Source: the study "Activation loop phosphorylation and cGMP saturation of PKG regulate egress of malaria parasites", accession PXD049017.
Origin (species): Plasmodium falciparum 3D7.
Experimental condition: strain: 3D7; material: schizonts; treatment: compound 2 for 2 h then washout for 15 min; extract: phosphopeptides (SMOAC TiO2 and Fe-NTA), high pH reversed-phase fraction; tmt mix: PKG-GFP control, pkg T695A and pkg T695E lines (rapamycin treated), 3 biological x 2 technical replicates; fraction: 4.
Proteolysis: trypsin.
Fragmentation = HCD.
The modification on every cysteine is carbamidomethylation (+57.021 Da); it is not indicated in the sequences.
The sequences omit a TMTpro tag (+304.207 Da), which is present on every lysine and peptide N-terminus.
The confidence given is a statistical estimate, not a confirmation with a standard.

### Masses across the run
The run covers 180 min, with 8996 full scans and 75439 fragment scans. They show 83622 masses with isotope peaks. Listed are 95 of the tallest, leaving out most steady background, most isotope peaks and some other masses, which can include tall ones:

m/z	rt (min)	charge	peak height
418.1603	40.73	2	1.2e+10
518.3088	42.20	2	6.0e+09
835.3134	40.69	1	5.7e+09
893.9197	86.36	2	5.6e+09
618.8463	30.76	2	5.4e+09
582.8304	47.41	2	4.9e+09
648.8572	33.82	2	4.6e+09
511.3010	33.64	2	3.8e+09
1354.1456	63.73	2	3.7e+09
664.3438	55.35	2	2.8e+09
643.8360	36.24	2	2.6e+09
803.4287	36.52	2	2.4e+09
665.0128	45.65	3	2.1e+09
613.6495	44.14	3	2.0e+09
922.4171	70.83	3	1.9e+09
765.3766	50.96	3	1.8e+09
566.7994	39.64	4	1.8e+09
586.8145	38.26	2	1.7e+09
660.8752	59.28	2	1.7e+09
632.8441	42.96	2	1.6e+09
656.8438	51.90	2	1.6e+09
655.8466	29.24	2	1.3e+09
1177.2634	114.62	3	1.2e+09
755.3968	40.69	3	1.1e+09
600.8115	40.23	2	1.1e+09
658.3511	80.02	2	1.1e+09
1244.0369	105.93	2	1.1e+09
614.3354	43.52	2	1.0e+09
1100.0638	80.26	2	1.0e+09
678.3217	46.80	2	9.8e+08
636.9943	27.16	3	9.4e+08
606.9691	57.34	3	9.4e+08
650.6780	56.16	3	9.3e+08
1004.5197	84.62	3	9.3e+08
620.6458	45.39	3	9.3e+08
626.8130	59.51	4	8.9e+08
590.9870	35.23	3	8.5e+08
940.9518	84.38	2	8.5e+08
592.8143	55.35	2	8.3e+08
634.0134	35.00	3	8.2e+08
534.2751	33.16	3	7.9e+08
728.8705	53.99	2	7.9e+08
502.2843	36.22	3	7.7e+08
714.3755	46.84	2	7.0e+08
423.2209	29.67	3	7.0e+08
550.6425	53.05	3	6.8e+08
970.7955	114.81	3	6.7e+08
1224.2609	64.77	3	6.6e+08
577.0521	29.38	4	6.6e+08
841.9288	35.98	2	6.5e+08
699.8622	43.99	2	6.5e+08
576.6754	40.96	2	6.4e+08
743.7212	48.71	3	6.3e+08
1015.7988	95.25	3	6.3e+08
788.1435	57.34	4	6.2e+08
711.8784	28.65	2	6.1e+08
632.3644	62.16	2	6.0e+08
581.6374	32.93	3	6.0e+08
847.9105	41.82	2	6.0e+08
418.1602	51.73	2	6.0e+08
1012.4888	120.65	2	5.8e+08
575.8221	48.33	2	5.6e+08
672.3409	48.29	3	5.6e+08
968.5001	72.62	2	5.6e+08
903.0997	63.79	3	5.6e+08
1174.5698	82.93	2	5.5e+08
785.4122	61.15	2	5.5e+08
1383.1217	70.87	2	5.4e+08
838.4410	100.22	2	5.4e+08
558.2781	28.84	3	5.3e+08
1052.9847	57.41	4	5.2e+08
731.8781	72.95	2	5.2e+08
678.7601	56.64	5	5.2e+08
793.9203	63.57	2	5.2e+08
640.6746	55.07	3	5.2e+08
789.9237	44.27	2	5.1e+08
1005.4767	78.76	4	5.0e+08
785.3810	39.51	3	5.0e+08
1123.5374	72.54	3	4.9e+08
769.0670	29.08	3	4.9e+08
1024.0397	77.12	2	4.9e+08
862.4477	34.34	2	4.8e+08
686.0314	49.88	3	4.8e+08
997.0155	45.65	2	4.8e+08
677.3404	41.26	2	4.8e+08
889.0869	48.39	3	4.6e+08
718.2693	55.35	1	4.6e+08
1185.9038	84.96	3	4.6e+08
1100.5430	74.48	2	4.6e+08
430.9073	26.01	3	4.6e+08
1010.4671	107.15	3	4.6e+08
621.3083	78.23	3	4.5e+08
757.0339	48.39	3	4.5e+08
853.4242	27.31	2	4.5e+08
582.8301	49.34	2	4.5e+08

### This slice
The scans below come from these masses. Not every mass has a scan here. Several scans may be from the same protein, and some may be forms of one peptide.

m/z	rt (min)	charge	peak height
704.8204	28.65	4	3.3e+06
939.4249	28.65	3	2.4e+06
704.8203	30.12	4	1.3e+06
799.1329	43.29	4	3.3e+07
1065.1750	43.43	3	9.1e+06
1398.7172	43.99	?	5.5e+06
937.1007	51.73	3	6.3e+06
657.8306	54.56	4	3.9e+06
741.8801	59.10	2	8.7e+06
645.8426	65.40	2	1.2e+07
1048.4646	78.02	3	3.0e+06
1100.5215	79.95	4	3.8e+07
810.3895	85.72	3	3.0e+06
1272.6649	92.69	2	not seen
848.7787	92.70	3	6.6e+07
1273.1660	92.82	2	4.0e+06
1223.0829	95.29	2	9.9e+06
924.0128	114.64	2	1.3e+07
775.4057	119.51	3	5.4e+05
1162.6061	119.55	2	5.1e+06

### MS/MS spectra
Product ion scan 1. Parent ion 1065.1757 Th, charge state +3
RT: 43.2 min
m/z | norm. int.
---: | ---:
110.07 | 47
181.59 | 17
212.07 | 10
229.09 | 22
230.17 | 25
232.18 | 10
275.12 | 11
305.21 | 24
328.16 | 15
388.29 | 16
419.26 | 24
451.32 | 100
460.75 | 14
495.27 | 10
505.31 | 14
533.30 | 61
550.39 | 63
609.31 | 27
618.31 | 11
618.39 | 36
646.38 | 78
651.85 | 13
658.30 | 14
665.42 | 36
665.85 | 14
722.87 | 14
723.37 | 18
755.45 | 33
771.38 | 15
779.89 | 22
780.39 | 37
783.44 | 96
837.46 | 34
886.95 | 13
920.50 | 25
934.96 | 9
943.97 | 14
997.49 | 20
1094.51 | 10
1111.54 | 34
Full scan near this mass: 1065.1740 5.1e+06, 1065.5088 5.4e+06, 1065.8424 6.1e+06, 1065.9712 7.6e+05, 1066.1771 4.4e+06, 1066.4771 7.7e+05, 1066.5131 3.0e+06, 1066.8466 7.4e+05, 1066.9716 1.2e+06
Annotated peaks: y(1) 451.32; y(2) 550.39; y(3) 665.42; y(5) 837.46; y(6) 997.49; y(7) 1111.54; b(1) 419.26; b(2) 533.30; b(3) 646.38; b(4) 783.44; b(5) 920.50; b(5) 2+ 460.75; b(8) 2+ 658.30; y(7)-NH3 1094.51; b(6)-H3PO4 2+ 495.27; b(8)-H3PO4 2+ 609.31; b(9)-H3PO4 2+ 665.85; b(10)-H3PO4 2+ 722.87; b(11)-H3PO4 2+ 779.89; a(2) 505.31; a(3) 618.39; a(4) 755.45; int(NN) 229.09; int(HH) 275.12; int(NNV) 328.16; Imm-H 110.07; cleaved tag 305.21; b(10)-H3PO4 2+ M+1 723.37; b(11)-H3PO4 2+ M+1 780.39
Possible sequences: {"NNIHHS[+79.9663]NNINNVNNVNCGDDVK": "very high"}

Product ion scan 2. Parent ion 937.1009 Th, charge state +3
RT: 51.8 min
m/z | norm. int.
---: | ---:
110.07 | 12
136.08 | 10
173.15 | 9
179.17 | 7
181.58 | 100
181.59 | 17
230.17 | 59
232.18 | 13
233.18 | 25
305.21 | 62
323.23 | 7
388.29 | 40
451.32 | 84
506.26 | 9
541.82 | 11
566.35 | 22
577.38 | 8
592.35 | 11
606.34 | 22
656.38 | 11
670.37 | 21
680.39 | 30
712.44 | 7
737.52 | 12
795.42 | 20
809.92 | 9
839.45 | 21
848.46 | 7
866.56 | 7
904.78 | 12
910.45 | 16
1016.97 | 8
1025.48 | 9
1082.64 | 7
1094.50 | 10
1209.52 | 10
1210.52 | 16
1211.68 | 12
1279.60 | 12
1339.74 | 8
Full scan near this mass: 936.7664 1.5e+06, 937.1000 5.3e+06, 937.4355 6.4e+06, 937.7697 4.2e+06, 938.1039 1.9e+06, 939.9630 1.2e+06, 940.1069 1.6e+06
Annotated peaks: y(1) 451.32; y(2) 566.35; y(3) 680.39; y(4) 795.42; y(5) 910.45; y(6) 1025.48; b(1) 737.52; b(2) 866.56; b(4) 1082.64; b(4) 2+ 541.82; b(5) 1211.68; b(5) 2+ 606.34; b(6) 1339.74; b(6) 2+ 670.37; y(7)-H3PO4 1094.50; y(8)-H3PO4 1209.52; Imm-Y 136.08; cleaved tag 305.21
Possible sequences: {"KESEEQYDS[+79.9663]DDDNDK": "very high"}

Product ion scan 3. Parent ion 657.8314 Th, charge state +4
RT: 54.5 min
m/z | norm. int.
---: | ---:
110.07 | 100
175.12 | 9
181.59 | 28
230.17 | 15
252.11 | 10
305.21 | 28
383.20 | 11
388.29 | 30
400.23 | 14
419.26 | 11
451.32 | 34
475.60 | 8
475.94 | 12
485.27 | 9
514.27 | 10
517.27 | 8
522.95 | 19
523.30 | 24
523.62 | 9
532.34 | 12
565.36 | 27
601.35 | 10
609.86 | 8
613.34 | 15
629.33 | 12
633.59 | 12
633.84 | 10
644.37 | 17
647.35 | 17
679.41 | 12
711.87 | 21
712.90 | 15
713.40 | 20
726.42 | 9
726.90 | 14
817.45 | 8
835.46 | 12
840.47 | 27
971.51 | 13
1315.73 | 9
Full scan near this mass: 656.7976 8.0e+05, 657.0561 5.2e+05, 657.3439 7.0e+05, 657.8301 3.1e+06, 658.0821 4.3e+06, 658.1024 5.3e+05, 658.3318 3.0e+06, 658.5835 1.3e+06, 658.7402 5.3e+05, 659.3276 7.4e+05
Annotated peaks: y(1) 451.32; y(2) 565.36; y(3) 679.41; b(1) 419.26; b(2) 532.34; b(6) 2+ 523.30; b(8) 2+ 601.35; b(9) 1315.73; b(10) 2+ 726.90; b(11) 3+ 522.95; y(5)-H3PO4 835.46; int(NH) 252.11; Imm-H 110.07; cleaved tag 305.21
Possible sequences: {"NILREDVGNHNESS[+79.9663]NNK": "low", "NILREDVGNHNES[+79.9663]SNNK": "very low"}
The fragments leave the site open.

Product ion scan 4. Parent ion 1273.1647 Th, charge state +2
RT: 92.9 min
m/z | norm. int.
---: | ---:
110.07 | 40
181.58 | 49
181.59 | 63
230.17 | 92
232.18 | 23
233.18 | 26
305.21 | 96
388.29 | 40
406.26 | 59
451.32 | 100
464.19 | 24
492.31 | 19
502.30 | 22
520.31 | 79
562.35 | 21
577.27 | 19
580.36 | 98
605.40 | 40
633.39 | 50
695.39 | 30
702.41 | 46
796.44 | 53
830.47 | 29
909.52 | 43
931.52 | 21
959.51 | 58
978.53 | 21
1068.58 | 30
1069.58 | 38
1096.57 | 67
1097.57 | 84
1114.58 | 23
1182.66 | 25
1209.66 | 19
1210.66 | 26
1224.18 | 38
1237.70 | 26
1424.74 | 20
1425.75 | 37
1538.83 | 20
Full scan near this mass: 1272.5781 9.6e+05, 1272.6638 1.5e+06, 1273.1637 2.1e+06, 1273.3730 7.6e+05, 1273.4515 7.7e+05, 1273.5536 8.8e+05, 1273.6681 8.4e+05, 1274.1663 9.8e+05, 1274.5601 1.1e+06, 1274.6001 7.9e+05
Annotated peaks: y(1) 451.32; y(2) 580.36; y(3) 695.39; y(4) 796.44; y(5) 909.52; y(8) 1237.70; b(1) 406.26; b(2) 520.31; b(3) 633.39; y(2)-H2O 562.35; b(2)-H2O 502.30; b(4)-H3PO4 702.41; b(5)-H3PO4 830.47; b(6)-H3PO4 959.51; b(7)-H3PO4 1096.57; b(8)-H3PO4 1209.66; b(10)-H3PO4 1424.74; a(2) 492.31; a(3) 605.40; Imm-H 110.07; cleaved tag 305.21; b(7)-H3PO4 M+1 1097.57; b(8)-H3PO4 M+1 1210.66; b(10)-H3PO4 M+1 1425.75
Possible sequences: {"TNIS[+79.9663]QEHITNILTDEK with an M+1 precursor": "very high"}

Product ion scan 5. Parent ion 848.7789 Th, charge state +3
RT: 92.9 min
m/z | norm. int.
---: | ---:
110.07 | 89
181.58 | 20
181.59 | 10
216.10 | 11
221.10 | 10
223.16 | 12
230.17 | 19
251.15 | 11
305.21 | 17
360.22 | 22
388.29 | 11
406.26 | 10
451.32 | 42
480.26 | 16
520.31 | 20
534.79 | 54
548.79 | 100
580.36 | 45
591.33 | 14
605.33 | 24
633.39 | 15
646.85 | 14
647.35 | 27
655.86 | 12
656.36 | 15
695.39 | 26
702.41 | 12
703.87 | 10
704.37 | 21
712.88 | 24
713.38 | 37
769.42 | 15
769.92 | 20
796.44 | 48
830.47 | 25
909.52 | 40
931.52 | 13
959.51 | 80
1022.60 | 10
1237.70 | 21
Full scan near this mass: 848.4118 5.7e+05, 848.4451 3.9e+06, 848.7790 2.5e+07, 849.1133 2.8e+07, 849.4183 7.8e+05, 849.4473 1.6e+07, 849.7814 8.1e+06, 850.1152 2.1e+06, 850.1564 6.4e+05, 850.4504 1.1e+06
Annotated peaks: y(1) 451.32; y(2) 580.36; y(3) 695.39; y(4) 796.44; y(5) 909.52; y(6) 1022.60; y(8) 1237.70; b(1) 406.26; b(2) 520.31; b(3) 633.39; b(4)-H3PO4 702.41; b(5)-H3PO4 830.47; b(6)-H3PO4 959.51; b(7)-H3PO4 2+ 548.79; b(8)-H3PO4 2+ 605.33; b(9)-H3PO4 2+ 655.86; b(10)-H3PO4 2+ 712.88; b(11)-H3PO4 2+ 769.42; int(TN) 216.10; int(HI-CO) 223.16; int(HI) 251.15; Imm-H 110.07; cleaved tag 305.21; b(9)-H3PO4 2+ M+1 656.36; b(10)-H3PO4 2+ M+1 713.38; b(11)-H3PO4 2+ M+1 769.92
Possible sequences: {"TNIS[+79.9663]QEHITNILTDEK": "very high"}

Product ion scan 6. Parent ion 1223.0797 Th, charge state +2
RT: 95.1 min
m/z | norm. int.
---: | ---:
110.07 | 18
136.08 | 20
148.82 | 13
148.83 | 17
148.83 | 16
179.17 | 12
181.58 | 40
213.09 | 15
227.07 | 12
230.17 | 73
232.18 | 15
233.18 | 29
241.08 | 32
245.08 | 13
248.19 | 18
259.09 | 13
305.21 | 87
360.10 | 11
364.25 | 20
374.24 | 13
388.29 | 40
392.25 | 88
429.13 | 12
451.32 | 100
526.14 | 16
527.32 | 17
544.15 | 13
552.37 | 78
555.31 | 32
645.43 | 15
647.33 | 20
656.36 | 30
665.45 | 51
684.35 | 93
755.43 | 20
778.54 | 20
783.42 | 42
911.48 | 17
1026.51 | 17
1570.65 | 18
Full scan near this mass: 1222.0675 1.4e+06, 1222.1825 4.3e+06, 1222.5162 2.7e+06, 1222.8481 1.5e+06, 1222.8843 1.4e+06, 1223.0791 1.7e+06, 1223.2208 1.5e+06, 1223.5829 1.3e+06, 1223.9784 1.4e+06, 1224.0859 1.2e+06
Annotated peaks: y(1) 451.32; y(2) 552.37; y(3) 665.45; y(4) 778.54; b(1) 392.25; b(2) 555.31; b(3) 684.35; b(4) 783.42; b(5) 911.48; b(6) 1026.51; a(1) 364.25; a(2) 527.32; a(3) 656.36; a(4) 755.43; int(DE-H2O) 227.07; int(DE) 245.08; int(DED) 360.10; Imm-Y 136.08; cleaved tag 305.21
Possible sequences: {"SYEVQDDS[+79.9663]DEDILTK": "very high"}

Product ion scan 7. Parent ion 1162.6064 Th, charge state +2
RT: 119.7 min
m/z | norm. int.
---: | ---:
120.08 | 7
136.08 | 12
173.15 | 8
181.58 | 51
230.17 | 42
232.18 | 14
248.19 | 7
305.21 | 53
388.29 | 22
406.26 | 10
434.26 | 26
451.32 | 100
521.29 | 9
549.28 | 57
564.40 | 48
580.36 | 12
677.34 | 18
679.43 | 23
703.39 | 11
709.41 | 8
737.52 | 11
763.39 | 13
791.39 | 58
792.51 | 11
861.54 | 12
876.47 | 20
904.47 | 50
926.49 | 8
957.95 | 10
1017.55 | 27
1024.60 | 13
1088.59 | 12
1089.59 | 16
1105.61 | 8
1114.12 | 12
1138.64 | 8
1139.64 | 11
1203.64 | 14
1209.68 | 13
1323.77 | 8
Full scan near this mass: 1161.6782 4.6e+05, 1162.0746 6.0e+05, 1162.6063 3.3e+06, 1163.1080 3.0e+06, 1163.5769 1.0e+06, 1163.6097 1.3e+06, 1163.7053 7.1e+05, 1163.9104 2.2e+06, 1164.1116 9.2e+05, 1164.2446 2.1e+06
Annotated peaks: y(1) 451.32; y(2) 564.40; y(3) 679.43; y(4) 792.51; b(1) 434.26; b(2) 549.28; b(3) 677.34; b(4) 791.39; b(5) 904.47; b(6) 1017.55; b(7) 1088.59; y(5)-H3PO4 861.54; y(6)-H3PO4 1024.60; y(7)-H3PO4 1138.64; y(8)-H3PO4 1209.68; a(1) 406.26; a(2) 521.29; a(4) 763.39; a(5) 876.47; Imm-Y 136.08; cleaved tag 305.21; b(7) M+1 1089.59; y(7)-H3PO4 M+1 1139.64
Possible sequences: {"EDQNLLANYS[+79.9663]IDIK": "very high"}

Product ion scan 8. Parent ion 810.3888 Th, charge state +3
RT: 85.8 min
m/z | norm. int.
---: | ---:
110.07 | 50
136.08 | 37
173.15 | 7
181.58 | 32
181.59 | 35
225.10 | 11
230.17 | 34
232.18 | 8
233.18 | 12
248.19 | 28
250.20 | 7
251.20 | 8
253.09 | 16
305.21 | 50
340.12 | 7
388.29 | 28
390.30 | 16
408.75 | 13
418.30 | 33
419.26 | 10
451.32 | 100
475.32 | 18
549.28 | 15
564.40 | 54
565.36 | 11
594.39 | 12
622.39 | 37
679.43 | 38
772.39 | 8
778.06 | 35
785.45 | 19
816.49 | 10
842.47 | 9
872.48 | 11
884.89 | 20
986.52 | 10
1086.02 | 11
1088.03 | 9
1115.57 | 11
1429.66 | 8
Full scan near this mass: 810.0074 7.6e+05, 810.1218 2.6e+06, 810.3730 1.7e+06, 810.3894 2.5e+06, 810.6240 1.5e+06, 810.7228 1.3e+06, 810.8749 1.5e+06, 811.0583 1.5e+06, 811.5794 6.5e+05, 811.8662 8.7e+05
Annotated peaks: y(1) 451.32; y(2) 564.40; y(3) 679.43; y(4) 816.49; y(4) 2+ 408.75; b(1) 418.30; b(2) 475.32; b(3) 622.39; b(4) 785.45; b(5) 872.48; b(6) 986.52; b(7) 1115.57; a(1) 390.30; a(3) 594.39; int(SH) 225.10; int(HD) 253.09; int(DSH) 340.12; Imm-H 110.07; Imm-Y 136.08; cleaved tag 305.21
Possible sequences: {"LGFYSNEES[+79.9663]DSHDIK": "low", "LGFYSNEESDS[+79.9663]HDIK": "low"}
The fragments leave the site open.

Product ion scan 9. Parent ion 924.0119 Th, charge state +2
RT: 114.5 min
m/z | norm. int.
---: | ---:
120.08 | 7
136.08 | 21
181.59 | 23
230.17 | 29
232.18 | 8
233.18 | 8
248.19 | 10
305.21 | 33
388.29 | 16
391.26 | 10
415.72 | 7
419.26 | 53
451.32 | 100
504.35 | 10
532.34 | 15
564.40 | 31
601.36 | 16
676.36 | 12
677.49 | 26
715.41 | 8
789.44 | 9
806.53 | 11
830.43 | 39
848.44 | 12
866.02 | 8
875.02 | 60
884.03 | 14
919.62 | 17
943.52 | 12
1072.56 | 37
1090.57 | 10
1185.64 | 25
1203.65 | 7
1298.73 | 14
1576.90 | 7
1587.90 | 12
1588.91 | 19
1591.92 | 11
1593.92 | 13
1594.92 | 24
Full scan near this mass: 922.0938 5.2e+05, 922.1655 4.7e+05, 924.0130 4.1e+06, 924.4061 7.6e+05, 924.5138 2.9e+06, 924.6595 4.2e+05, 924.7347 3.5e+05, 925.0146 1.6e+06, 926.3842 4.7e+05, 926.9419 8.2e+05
Annotated peaks: y(1) 451.32; y(2) 564.40; y(3) 677.49; y(4) 806.53; y(5) 919.62; b(1) 419.26; b(2) 532.34; b(3)-H3PO4 601.36; b(4)-H3PO4 715.41; b(5)-H3PO4 830.43; b(6)-H3PO4 943.52; b(7)-H3PO4 1072.56; b(8)-H3PO4 1185.64; b(9)-H3PO4 1298.73; a(1) 391.26; a(2) 504.35; p-H3PO4 2+ 875.02; cleaved tag 305.21
Possible sequences: {"NIS[+79.9663]NDLELIK": "very high"}

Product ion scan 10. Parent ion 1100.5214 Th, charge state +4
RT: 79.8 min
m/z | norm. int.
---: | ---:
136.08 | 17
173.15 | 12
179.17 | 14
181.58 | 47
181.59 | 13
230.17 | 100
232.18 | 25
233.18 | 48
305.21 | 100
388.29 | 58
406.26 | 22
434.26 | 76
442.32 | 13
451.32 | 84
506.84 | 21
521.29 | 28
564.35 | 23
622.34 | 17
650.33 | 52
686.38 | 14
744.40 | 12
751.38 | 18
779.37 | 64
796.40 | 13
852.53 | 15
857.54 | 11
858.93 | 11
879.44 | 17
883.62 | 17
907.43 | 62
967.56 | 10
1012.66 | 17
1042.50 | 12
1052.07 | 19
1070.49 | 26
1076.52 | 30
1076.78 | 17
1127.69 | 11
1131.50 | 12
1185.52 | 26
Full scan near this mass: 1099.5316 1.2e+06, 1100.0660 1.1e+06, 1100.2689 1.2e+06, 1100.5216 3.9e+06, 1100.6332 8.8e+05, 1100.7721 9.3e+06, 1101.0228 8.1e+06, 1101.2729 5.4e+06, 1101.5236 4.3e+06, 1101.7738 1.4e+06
Annotated peaks: y(1) 451.32; y(2) 883.62; y(2) 2+ 442.32; y(3) 1012.66; y(3) 2+ 506.84; y(4) 1127.69; y(4) 2+ 564.35; y(6) 2+ 686.38; b(1) 434.26; b(2) 521.29; b(3) 650.33; b(4) 779.37; b(5) 907.43; b(6) 1070.49; b(7) 1185.52; a(1) 406.26; a(3) 622.34; a(4) 751.38; a(5) 879.44; a(6) 1042.50; Imm-Y 136.08; cleaved tag 305.21
Possible sequences: {"ESEEQYDS[+79.9663]DDDNDKLVLNDDEDDEKK": "high"}

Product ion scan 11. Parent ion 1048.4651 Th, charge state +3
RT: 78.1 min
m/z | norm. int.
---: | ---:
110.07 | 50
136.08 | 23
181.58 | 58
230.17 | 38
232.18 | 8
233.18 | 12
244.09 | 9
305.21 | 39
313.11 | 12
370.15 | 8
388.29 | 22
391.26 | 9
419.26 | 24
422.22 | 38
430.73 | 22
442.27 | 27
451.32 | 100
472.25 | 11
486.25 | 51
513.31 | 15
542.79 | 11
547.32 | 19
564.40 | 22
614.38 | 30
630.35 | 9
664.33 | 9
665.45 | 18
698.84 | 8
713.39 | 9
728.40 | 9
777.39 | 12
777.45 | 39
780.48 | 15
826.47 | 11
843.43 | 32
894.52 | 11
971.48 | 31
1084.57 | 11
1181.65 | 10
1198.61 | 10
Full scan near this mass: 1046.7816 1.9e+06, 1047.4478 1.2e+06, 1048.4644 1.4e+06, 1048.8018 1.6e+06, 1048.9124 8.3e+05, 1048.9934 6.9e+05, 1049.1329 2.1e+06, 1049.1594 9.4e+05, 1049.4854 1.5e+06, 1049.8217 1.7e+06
Annotated peaks: y(1) 451.32; y(2) 614.38; y(3) 777.45; b(1) 419.26; b(2) 547.32; b(3)-CH4SO 630.35; b(4)-CH4SO 777.39; a(1) 391.26; Imm-H 110.07; Imm-Y 136.08; cleaved tag 305.21
Possible sequences: {"NQM[+15.9949]M[+15.9949]ICNS[+79.9663]YHVDDDNIYYK": "moderate", "NQM[+15.9949]M[+15.9949]ICNSY[+79.9663]HVDDDNIYYK": "very low"}
The fragments leave the site open.

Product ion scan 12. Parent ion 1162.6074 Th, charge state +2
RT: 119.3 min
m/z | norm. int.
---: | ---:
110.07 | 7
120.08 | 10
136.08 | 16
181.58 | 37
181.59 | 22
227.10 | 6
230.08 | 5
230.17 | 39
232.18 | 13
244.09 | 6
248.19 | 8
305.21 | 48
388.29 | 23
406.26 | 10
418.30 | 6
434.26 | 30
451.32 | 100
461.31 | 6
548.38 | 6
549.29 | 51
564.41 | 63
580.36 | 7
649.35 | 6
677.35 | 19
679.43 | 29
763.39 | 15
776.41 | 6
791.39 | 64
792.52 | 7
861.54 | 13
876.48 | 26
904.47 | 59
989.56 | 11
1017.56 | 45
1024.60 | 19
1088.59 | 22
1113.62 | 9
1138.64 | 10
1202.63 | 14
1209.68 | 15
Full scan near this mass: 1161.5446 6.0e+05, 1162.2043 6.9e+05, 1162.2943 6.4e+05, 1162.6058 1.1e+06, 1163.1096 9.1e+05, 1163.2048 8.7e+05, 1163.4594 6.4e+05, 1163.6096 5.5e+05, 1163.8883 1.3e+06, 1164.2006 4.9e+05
The same precursor as scan 7 and at about the same time. The peaks in common include that scan's b(4), b(5), b(6), b(7), y(1), y(2), y(3) and y(4).
Annotated peaks: y(1) 451.32; y(2) 564.41; y(3) 679.43; y(4) 792.52; b(1) 434.26; b(2) 549.29; b(3) 677.35; b(4) 791.39; b(5) 904.47; b(6) 1017.56; b(7) 1088.59; b(8) 1202.63; y(5)-H3PO4 861.54; y(6)-H3PO4 1024.60; y(7)-H3PO4 1138.64; y(8)-H3PO4 1209.68; a(1) 406.26; a(3) 649.35; a(4) 763.39; a(5) 876.48; a(6) 989.56; p-H3PO4 2+ 1113.62; int(DQ) 244.09; Imm-Y 136.08; cleaved tag 305.21
Possible sequences: {"EDQNLLANYS[+79.9663]IDIK": "very high"}

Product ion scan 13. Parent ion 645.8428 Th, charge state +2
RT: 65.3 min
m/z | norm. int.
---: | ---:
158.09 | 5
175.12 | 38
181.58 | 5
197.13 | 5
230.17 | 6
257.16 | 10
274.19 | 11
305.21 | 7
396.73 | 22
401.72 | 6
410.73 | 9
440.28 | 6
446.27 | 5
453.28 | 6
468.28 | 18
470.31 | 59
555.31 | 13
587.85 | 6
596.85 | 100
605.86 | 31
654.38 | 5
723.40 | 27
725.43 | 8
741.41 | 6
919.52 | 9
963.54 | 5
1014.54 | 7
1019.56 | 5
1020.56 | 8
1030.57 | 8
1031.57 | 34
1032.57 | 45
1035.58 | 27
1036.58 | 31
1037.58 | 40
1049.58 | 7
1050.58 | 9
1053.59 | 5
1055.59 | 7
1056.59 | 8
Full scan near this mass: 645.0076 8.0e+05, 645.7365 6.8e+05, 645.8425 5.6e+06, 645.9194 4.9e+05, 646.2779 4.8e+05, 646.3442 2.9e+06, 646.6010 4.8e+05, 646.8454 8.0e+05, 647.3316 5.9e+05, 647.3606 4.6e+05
Annotated peaks: y(1) 175.12; y(2) 274.19; y(4) 470.31; b(1) 468.28; b(2) 555.31; b(3) 654.38; y(1)-NH3 158.09; y(2)-NH3 257.16; y(4)-NH3 453.28; y(7)-H3PO4 725.43; b(4)-H3PO4 723.40; b(6)-H3PO4 919.52; a(1) 440.28; p-H3PO4 2+ 596.85; int(PV) 197.13; cleaved tag 305.21
Possible sequences: {"YSVS[+79.9663]PVVR": "very high"}

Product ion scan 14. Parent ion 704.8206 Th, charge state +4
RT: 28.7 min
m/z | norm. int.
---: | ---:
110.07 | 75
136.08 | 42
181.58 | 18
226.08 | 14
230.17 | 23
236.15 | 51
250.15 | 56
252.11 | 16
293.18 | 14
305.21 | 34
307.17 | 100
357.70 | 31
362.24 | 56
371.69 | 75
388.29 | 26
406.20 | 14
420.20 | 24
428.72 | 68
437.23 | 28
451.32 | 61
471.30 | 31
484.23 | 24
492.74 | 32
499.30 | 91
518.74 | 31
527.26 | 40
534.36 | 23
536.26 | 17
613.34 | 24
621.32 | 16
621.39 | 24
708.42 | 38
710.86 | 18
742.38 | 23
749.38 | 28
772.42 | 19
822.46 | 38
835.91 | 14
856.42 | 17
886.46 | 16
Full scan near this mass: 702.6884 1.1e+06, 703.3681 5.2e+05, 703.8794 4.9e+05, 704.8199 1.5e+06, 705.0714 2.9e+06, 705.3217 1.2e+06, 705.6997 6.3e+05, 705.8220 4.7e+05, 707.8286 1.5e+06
Annotated peaks: y(1) 451.32; y(4) 772.42; y(5) 886.46; b(1) 362.24; b(2) 499.30; b(2) 2+ 250.15; b(3) 613.34; b(3) 2+ 307.17; b(4) 742.38; b(4) 2+ 371.69; b(5) 856.42; b(5) 2+ 428.72; b(6) 2+ 492.74; y(2)-CH4SO 534.36; y(3)-CH4SO 621.39; y(4)-CH4SO 708.42; y(5)-CH4SO 822.46; b(5)-NH3 2+ 420.20; b(6)-NH3 2+ 484.23; b(7)-H3PO4 2+ 527.26; a(2) 471.30; int(HN) 252.11; Imm-H 110.07; Imm-Y 136.08; cleaved tag 305.21
Possible sequences: {"GHNENQS[+79.9663]YYQSTHNSSM[+15.9949]K": "very low", "GHNENQSYYQS[+79.9663]THNSSM[+15.9949]K": "very low", "GHNENQSYYQST[+79.9663]HNSSM[+15.9949]K": "very low", "GHNENQSY[+79.9663]YQSTHNSSM[+15.9949]K": "very low"}
The fragments leave the site open.

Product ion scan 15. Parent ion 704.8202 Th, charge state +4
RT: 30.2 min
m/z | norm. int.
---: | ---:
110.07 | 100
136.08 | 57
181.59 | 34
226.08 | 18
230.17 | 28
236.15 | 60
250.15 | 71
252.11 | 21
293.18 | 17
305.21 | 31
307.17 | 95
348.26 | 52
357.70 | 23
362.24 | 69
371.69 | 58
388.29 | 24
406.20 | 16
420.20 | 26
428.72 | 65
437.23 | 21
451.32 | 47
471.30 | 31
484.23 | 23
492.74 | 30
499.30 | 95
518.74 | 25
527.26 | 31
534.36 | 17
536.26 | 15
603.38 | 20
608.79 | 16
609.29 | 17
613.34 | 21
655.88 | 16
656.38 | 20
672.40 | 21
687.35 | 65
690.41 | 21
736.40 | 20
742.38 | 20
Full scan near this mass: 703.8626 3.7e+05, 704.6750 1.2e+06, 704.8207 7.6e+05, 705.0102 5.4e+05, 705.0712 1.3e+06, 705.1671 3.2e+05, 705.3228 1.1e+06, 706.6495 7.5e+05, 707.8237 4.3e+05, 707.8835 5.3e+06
Annotated peaks: y(1) 451.32; b(1) 362.24; b(2) 499.30; b(2) 2+ 250.15; b(3) 613.34; b(3) 2+ 307.17; b(4) 742.38; b(4) 2+ 371.69; b(5) 2+ 428.72; b(6) 2+ 492.74; y(2)-CH4SO 534.36; b(5)-NH3 2+ 420.20; b(6)-NH3 2+ 484.23; b(7)-H3PO4 2+ 527.26; b(8)-H3PO4 2+ 608.79; a(2) 471.30; int(HN) 252.11; Imm-H 110.07; Imm-Y 136.08; cleaved tag 305.21; b(8)-H3PO4 2+ M+1 609.29
Possible sequences: {"GHNENQS[+79.9663]YYQSTHNSSM[+15.9949]K": "low", "GHNENQSYYQSTHNS[+79.9663]SM[+15.9949]K": "very low", "GHNENQSYYQSTHNSS[+79.9663]M[+15.9949]K": "very low", "GHNENQSYYQS[+79.9663]THNSSM[+15.9949]K": "very low"}
The fragments leave the site open.

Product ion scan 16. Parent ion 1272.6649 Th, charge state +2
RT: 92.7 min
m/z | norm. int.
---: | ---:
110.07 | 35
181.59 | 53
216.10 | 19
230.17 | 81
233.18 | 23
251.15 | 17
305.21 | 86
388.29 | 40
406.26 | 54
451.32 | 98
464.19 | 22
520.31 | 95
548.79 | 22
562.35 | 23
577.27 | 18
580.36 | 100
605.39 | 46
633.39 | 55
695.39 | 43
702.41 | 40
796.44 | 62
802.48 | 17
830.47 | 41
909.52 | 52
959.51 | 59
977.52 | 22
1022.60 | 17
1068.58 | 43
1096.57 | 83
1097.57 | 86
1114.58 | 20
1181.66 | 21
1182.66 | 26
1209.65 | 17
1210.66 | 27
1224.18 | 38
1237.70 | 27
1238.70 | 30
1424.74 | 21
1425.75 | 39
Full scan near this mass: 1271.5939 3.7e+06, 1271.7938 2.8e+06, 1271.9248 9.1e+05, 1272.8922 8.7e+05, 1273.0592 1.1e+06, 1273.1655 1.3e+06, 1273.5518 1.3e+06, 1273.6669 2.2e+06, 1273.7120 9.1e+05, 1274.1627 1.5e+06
Same neutral mass as scan 5, in a different charge state and at about the same time. Shared peaks include that scan's b(3), y(1), y(2), y(3), y(4), y(5), y(6) and y(8).
Annotated peaks: y(1) 451.32; y(2) 580.36; y(3) 695.39; y(4) 796.44; y(5) 909.52; y(6) 1022.60; y(8) 1237.70; b(1) 406.26; b(2) 520.31; b(3) 633.39; y(2)-H2O 562.35; b(4)-H3PO4 702.41; b(5)-H3PO4 830.47; b(6)-H3PO4 959.51; b(7)-H3PO4 1096.57; b(8)-H3PO4 1209.65; b(10)-H3PO4 1424.74; a(3) 605.39; int(TN) 216.10; int(HI) 251.15; Imm-H 110.07; cleaved tag 305.21; b(7)-H3PO4 M+1 1097.57; y(8) M+1 1238.70
Possible sequences: {"TNIS[+79.9663]QEHITNILTDEK": "high"}

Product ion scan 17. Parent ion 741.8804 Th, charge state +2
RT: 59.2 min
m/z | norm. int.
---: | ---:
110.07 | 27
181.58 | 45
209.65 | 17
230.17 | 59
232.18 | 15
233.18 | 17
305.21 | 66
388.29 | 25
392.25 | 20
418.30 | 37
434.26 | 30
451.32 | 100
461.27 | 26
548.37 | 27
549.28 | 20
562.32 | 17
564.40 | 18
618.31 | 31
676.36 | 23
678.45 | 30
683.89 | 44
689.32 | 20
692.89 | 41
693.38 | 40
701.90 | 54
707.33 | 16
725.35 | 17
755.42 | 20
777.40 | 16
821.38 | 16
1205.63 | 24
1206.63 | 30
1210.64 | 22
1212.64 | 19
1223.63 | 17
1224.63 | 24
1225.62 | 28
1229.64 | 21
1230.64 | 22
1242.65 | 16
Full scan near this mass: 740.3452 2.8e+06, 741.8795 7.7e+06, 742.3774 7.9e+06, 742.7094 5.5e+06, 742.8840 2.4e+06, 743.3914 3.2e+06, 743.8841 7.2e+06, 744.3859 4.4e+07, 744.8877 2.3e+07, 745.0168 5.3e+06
Annotated peaks: y(1) 451.32; y(2) 564.40; y(3) 678.45; b(1) 392.25; b(2)-H3PO4 461.27; b(4)-H3PO4 707.33; b(5)-H3PO4 821.38; p-H3PO4 2+ 692.89; cleaved tag 305.21
Possible sequences: {"SS[+79.9663]MDNIK": "very high"}

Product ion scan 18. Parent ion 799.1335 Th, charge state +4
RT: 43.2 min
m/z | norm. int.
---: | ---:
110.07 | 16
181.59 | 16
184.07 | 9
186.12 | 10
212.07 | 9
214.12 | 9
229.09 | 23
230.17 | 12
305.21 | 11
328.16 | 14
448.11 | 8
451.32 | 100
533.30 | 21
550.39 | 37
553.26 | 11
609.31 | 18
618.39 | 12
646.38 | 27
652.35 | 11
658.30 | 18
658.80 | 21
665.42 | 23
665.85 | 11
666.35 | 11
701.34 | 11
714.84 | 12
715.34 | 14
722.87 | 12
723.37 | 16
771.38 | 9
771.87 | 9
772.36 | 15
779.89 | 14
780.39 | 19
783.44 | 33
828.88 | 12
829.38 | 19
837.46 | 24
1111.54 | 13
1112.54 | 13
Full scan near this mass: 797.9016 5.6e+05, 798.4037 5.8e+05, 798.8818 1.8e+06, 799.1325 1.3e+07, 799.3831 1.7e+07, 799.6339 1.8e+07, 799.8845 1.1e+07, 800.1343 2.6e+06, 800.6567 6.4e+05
The same neutral mass as scan 1, in a different charge state and at about the same time. Shared peaks include that scan's b(3), b(4), b(8) 2+, y(1), y(2), y(3), y(5) and y(7).
Annotated peaks: y(1) 451.32; y(2) 550.39; y(3) 665.42; y(5) 837.46; y(7) 1111.54; b(2) 533.30; b(3) 646.38; b(4) 783.44; b(8) 2+ 658.30; b(9) 2+ 714.84; b(11) 2+ 828.88; b(8)-H3PO4 2+ 609.31; b(9)-H3PO4 2+ 665.85; b(10)-H3PO4 2+ 722.87; b(11)-H3PO4 2+ 779.89; a(3) 618.39; int(NV-CO) 186.12; int(NV) 214.12; int(NN) 229.09; int(NNV) 328.16; int(CGDD) 448.11; Imm-H 110.07; cleaved tag 305.21; b(8) 2+ M+1 658.80; b(9)-H3PO4 2+ M+1 666.35; b(9) 2+ M+1 715.34; b(10)-H3PO4 2+ M+1 723.37; b(11)-H3PO4 2+ M+1 780.39; b(11) 2+ M+1 829.38; y(7) M+1 1112.54
Possible sequences: {"NNIHHS[+79.9663]NNINNVNNVNCGDDVK": "very high"}

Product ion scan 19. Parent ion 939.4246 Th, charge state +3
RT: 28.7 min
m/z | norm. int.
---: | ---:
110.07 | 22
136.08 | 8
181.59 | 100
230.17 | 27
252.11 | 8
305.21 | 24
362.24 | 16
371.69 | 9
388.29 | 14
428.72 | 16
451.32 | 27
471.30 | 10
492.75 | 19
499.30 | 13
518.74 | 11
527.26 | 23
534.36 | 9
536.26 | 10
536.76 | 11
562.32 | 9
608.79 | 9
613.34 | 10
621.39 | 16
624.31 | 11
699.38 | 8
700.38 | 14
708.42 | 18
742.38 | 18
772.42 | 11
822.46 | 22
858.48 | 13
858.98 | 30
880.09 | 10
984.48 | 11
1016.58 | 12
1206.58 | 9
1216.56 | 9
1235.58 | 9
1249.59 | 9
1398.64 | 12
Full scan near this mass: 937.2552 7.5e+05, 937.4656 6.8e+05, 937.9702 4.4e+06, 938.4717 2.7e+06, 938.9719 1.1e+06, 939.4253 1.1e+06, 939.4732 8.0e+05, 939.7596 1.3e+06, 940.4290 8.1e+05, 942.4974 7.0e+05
Annotated peaks: y(1) 451.32; y(4) 772.42; b(1) 362.24; b(2) 499.30; b(3) 613.34; b(4) 742.38; b(4) 2+ 371.69; b(5) 2+ 428.72; b(6) 984.48; b(6) 2+ 492.75; y(2)-CH4SO 534.36; y(3)-CH4SO 621.39; y(4)-CH4SO 708.42; y(5)-CH4SO 822.46; b(7)-H3PO4 2+ 527.26; b(8)-H3PO4 1216.56; b(8)-H3PO4 2+ 608.79; a(2) 471.30; Imm-H 110.07; Imm-Y 136.08; cleaved tag 305.21
Possible sequences: {"GHNENQS[+79.9663]YYQSTHNSSM[+15.9949]K": "moderate", "GHNENQSYYQS[+79.9663]THNSSM[+15.9949]K": "very low", "GHNENQSYYQST[+79.9663]HNSSM[+15.9949]K": "very low"}
The fragments leave the site open.

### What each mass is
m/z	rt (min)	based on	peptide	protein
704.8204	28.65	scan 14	GHNENQS[+79.9663]YYQSTHNSSM[+15.9949]K (site uncertain)	Uncharacterized protein (Q8II41)
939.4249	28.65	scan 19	GHNENQS[+79.9663]YYQSTHNSSM[+15.9949]K (site uncertain)	Uncharacterized protein (Q8II41)
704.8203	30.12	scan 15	GHNENQS[+79.9663]YYQSTHNSSM[+15.9949]K (site uncertain)	Uncharacterized protein (Q8II41)
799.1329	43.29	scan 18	NNIHHS[+79.9663]NNINNVNNVNCGDDVK	Coatomer alpha subunit, putative (C6KSR5)
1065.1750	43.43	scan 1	NNIHHS[+79.9663]NNINNVNNVNCGDDVK	Coatomer alpha subunit, putative (C6KSR5)
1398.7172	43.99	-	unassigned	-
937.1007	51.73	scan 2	KESEEQYDS[+79.9663]DDDNDK	PF14_0089
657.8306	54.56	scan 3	NILREDVGNHNESS[+79.9663]NNK (site uncertain)	Uncharacterized protein (Q8II41)
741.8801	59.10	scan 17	SS[+79.9663]MDNIK	Uncharacterized protein (Q8II41)
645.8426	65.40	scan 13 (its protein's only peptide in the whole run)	YSVS[+79.9663]PVVR	Elongation factor 2 (Q8IKW5) (rests on one peptide)
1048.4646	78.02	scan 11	NQM[+15.9949]M[+15.9949]ICNS[+79.9663]YHVDDDNIYYK (site uncertain)	Uncharacterized protein (Q8II41)
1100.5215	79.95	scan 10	ESEEQYDS[+79.9663]DDDNDKLVLNDDEDDEKK	PF14_0089
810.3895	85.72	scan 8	LGFYSNEES[+79.9663]DSHDIK (site uncertain)	Uncharacterized protein (Q8ILK5)
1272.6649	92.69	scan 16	TNIS[+79.9663]QEHITNILTDEK	Coatomer alpha subunit, putative (C6KSR5)
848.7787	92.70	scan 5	TNIS[+79.9663]QEHITNILTDEK	Coatomer alpha subunit, putative (C6KSR5)
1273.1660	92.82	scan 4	TNIS[+79.9663]QEHITNILTDEK with an M+1 precursor	Coatomer alpha subunit, putative (C6KSR5)
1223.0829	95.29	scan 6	SYEVQDDS[+79.9663]DEDILTK	Mediator of RNA polymerase II transcription subunit 4, putative (Q8IKI6)
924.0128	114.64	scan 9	NIS[+79.9663]NDLELIK	Uncharacterized protein (Q8ILK5)
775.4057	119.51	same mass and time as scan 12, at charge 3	EDQNLLANYS[+79.9663]IDIK	Uncharacterized protein (Q8II41)
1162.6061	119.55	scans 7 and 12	EDQNLLANYS[+79.9663]IDIK	Uncharacterized protein (Q8II41)

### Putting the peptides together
- Scans 1, 4, 5, 16 and 18: 2 peptides of Coatomer alpha subunit, putative (PF3D7_0606700, C6KSR5). These scans cover residues 568-589 and 1130-1145 of its 1512 residues.
- Scans 2 and 10: 2 peptides of Uncharacterized protein PF3D7_1409200 (PF14_0089, Q8IM04). These scans cover residues 71-97 of its 198 residues.
- Scans 3, 7, 11, 12, 14, 15, 17 and 19: 5 peptides of Uncharacterized protein (PF3D7_1132400, Q8II41). These scans cover residues 652-665, 729-763, 768-786 and 791-797 of its 1461 residues.
- Scans 8 and 9: 2 peptides of Uncharacterized protein (PF3D7_1425800, Q8ILK5). These scans cover residues 475-489 and 601-610 of its 966 residues.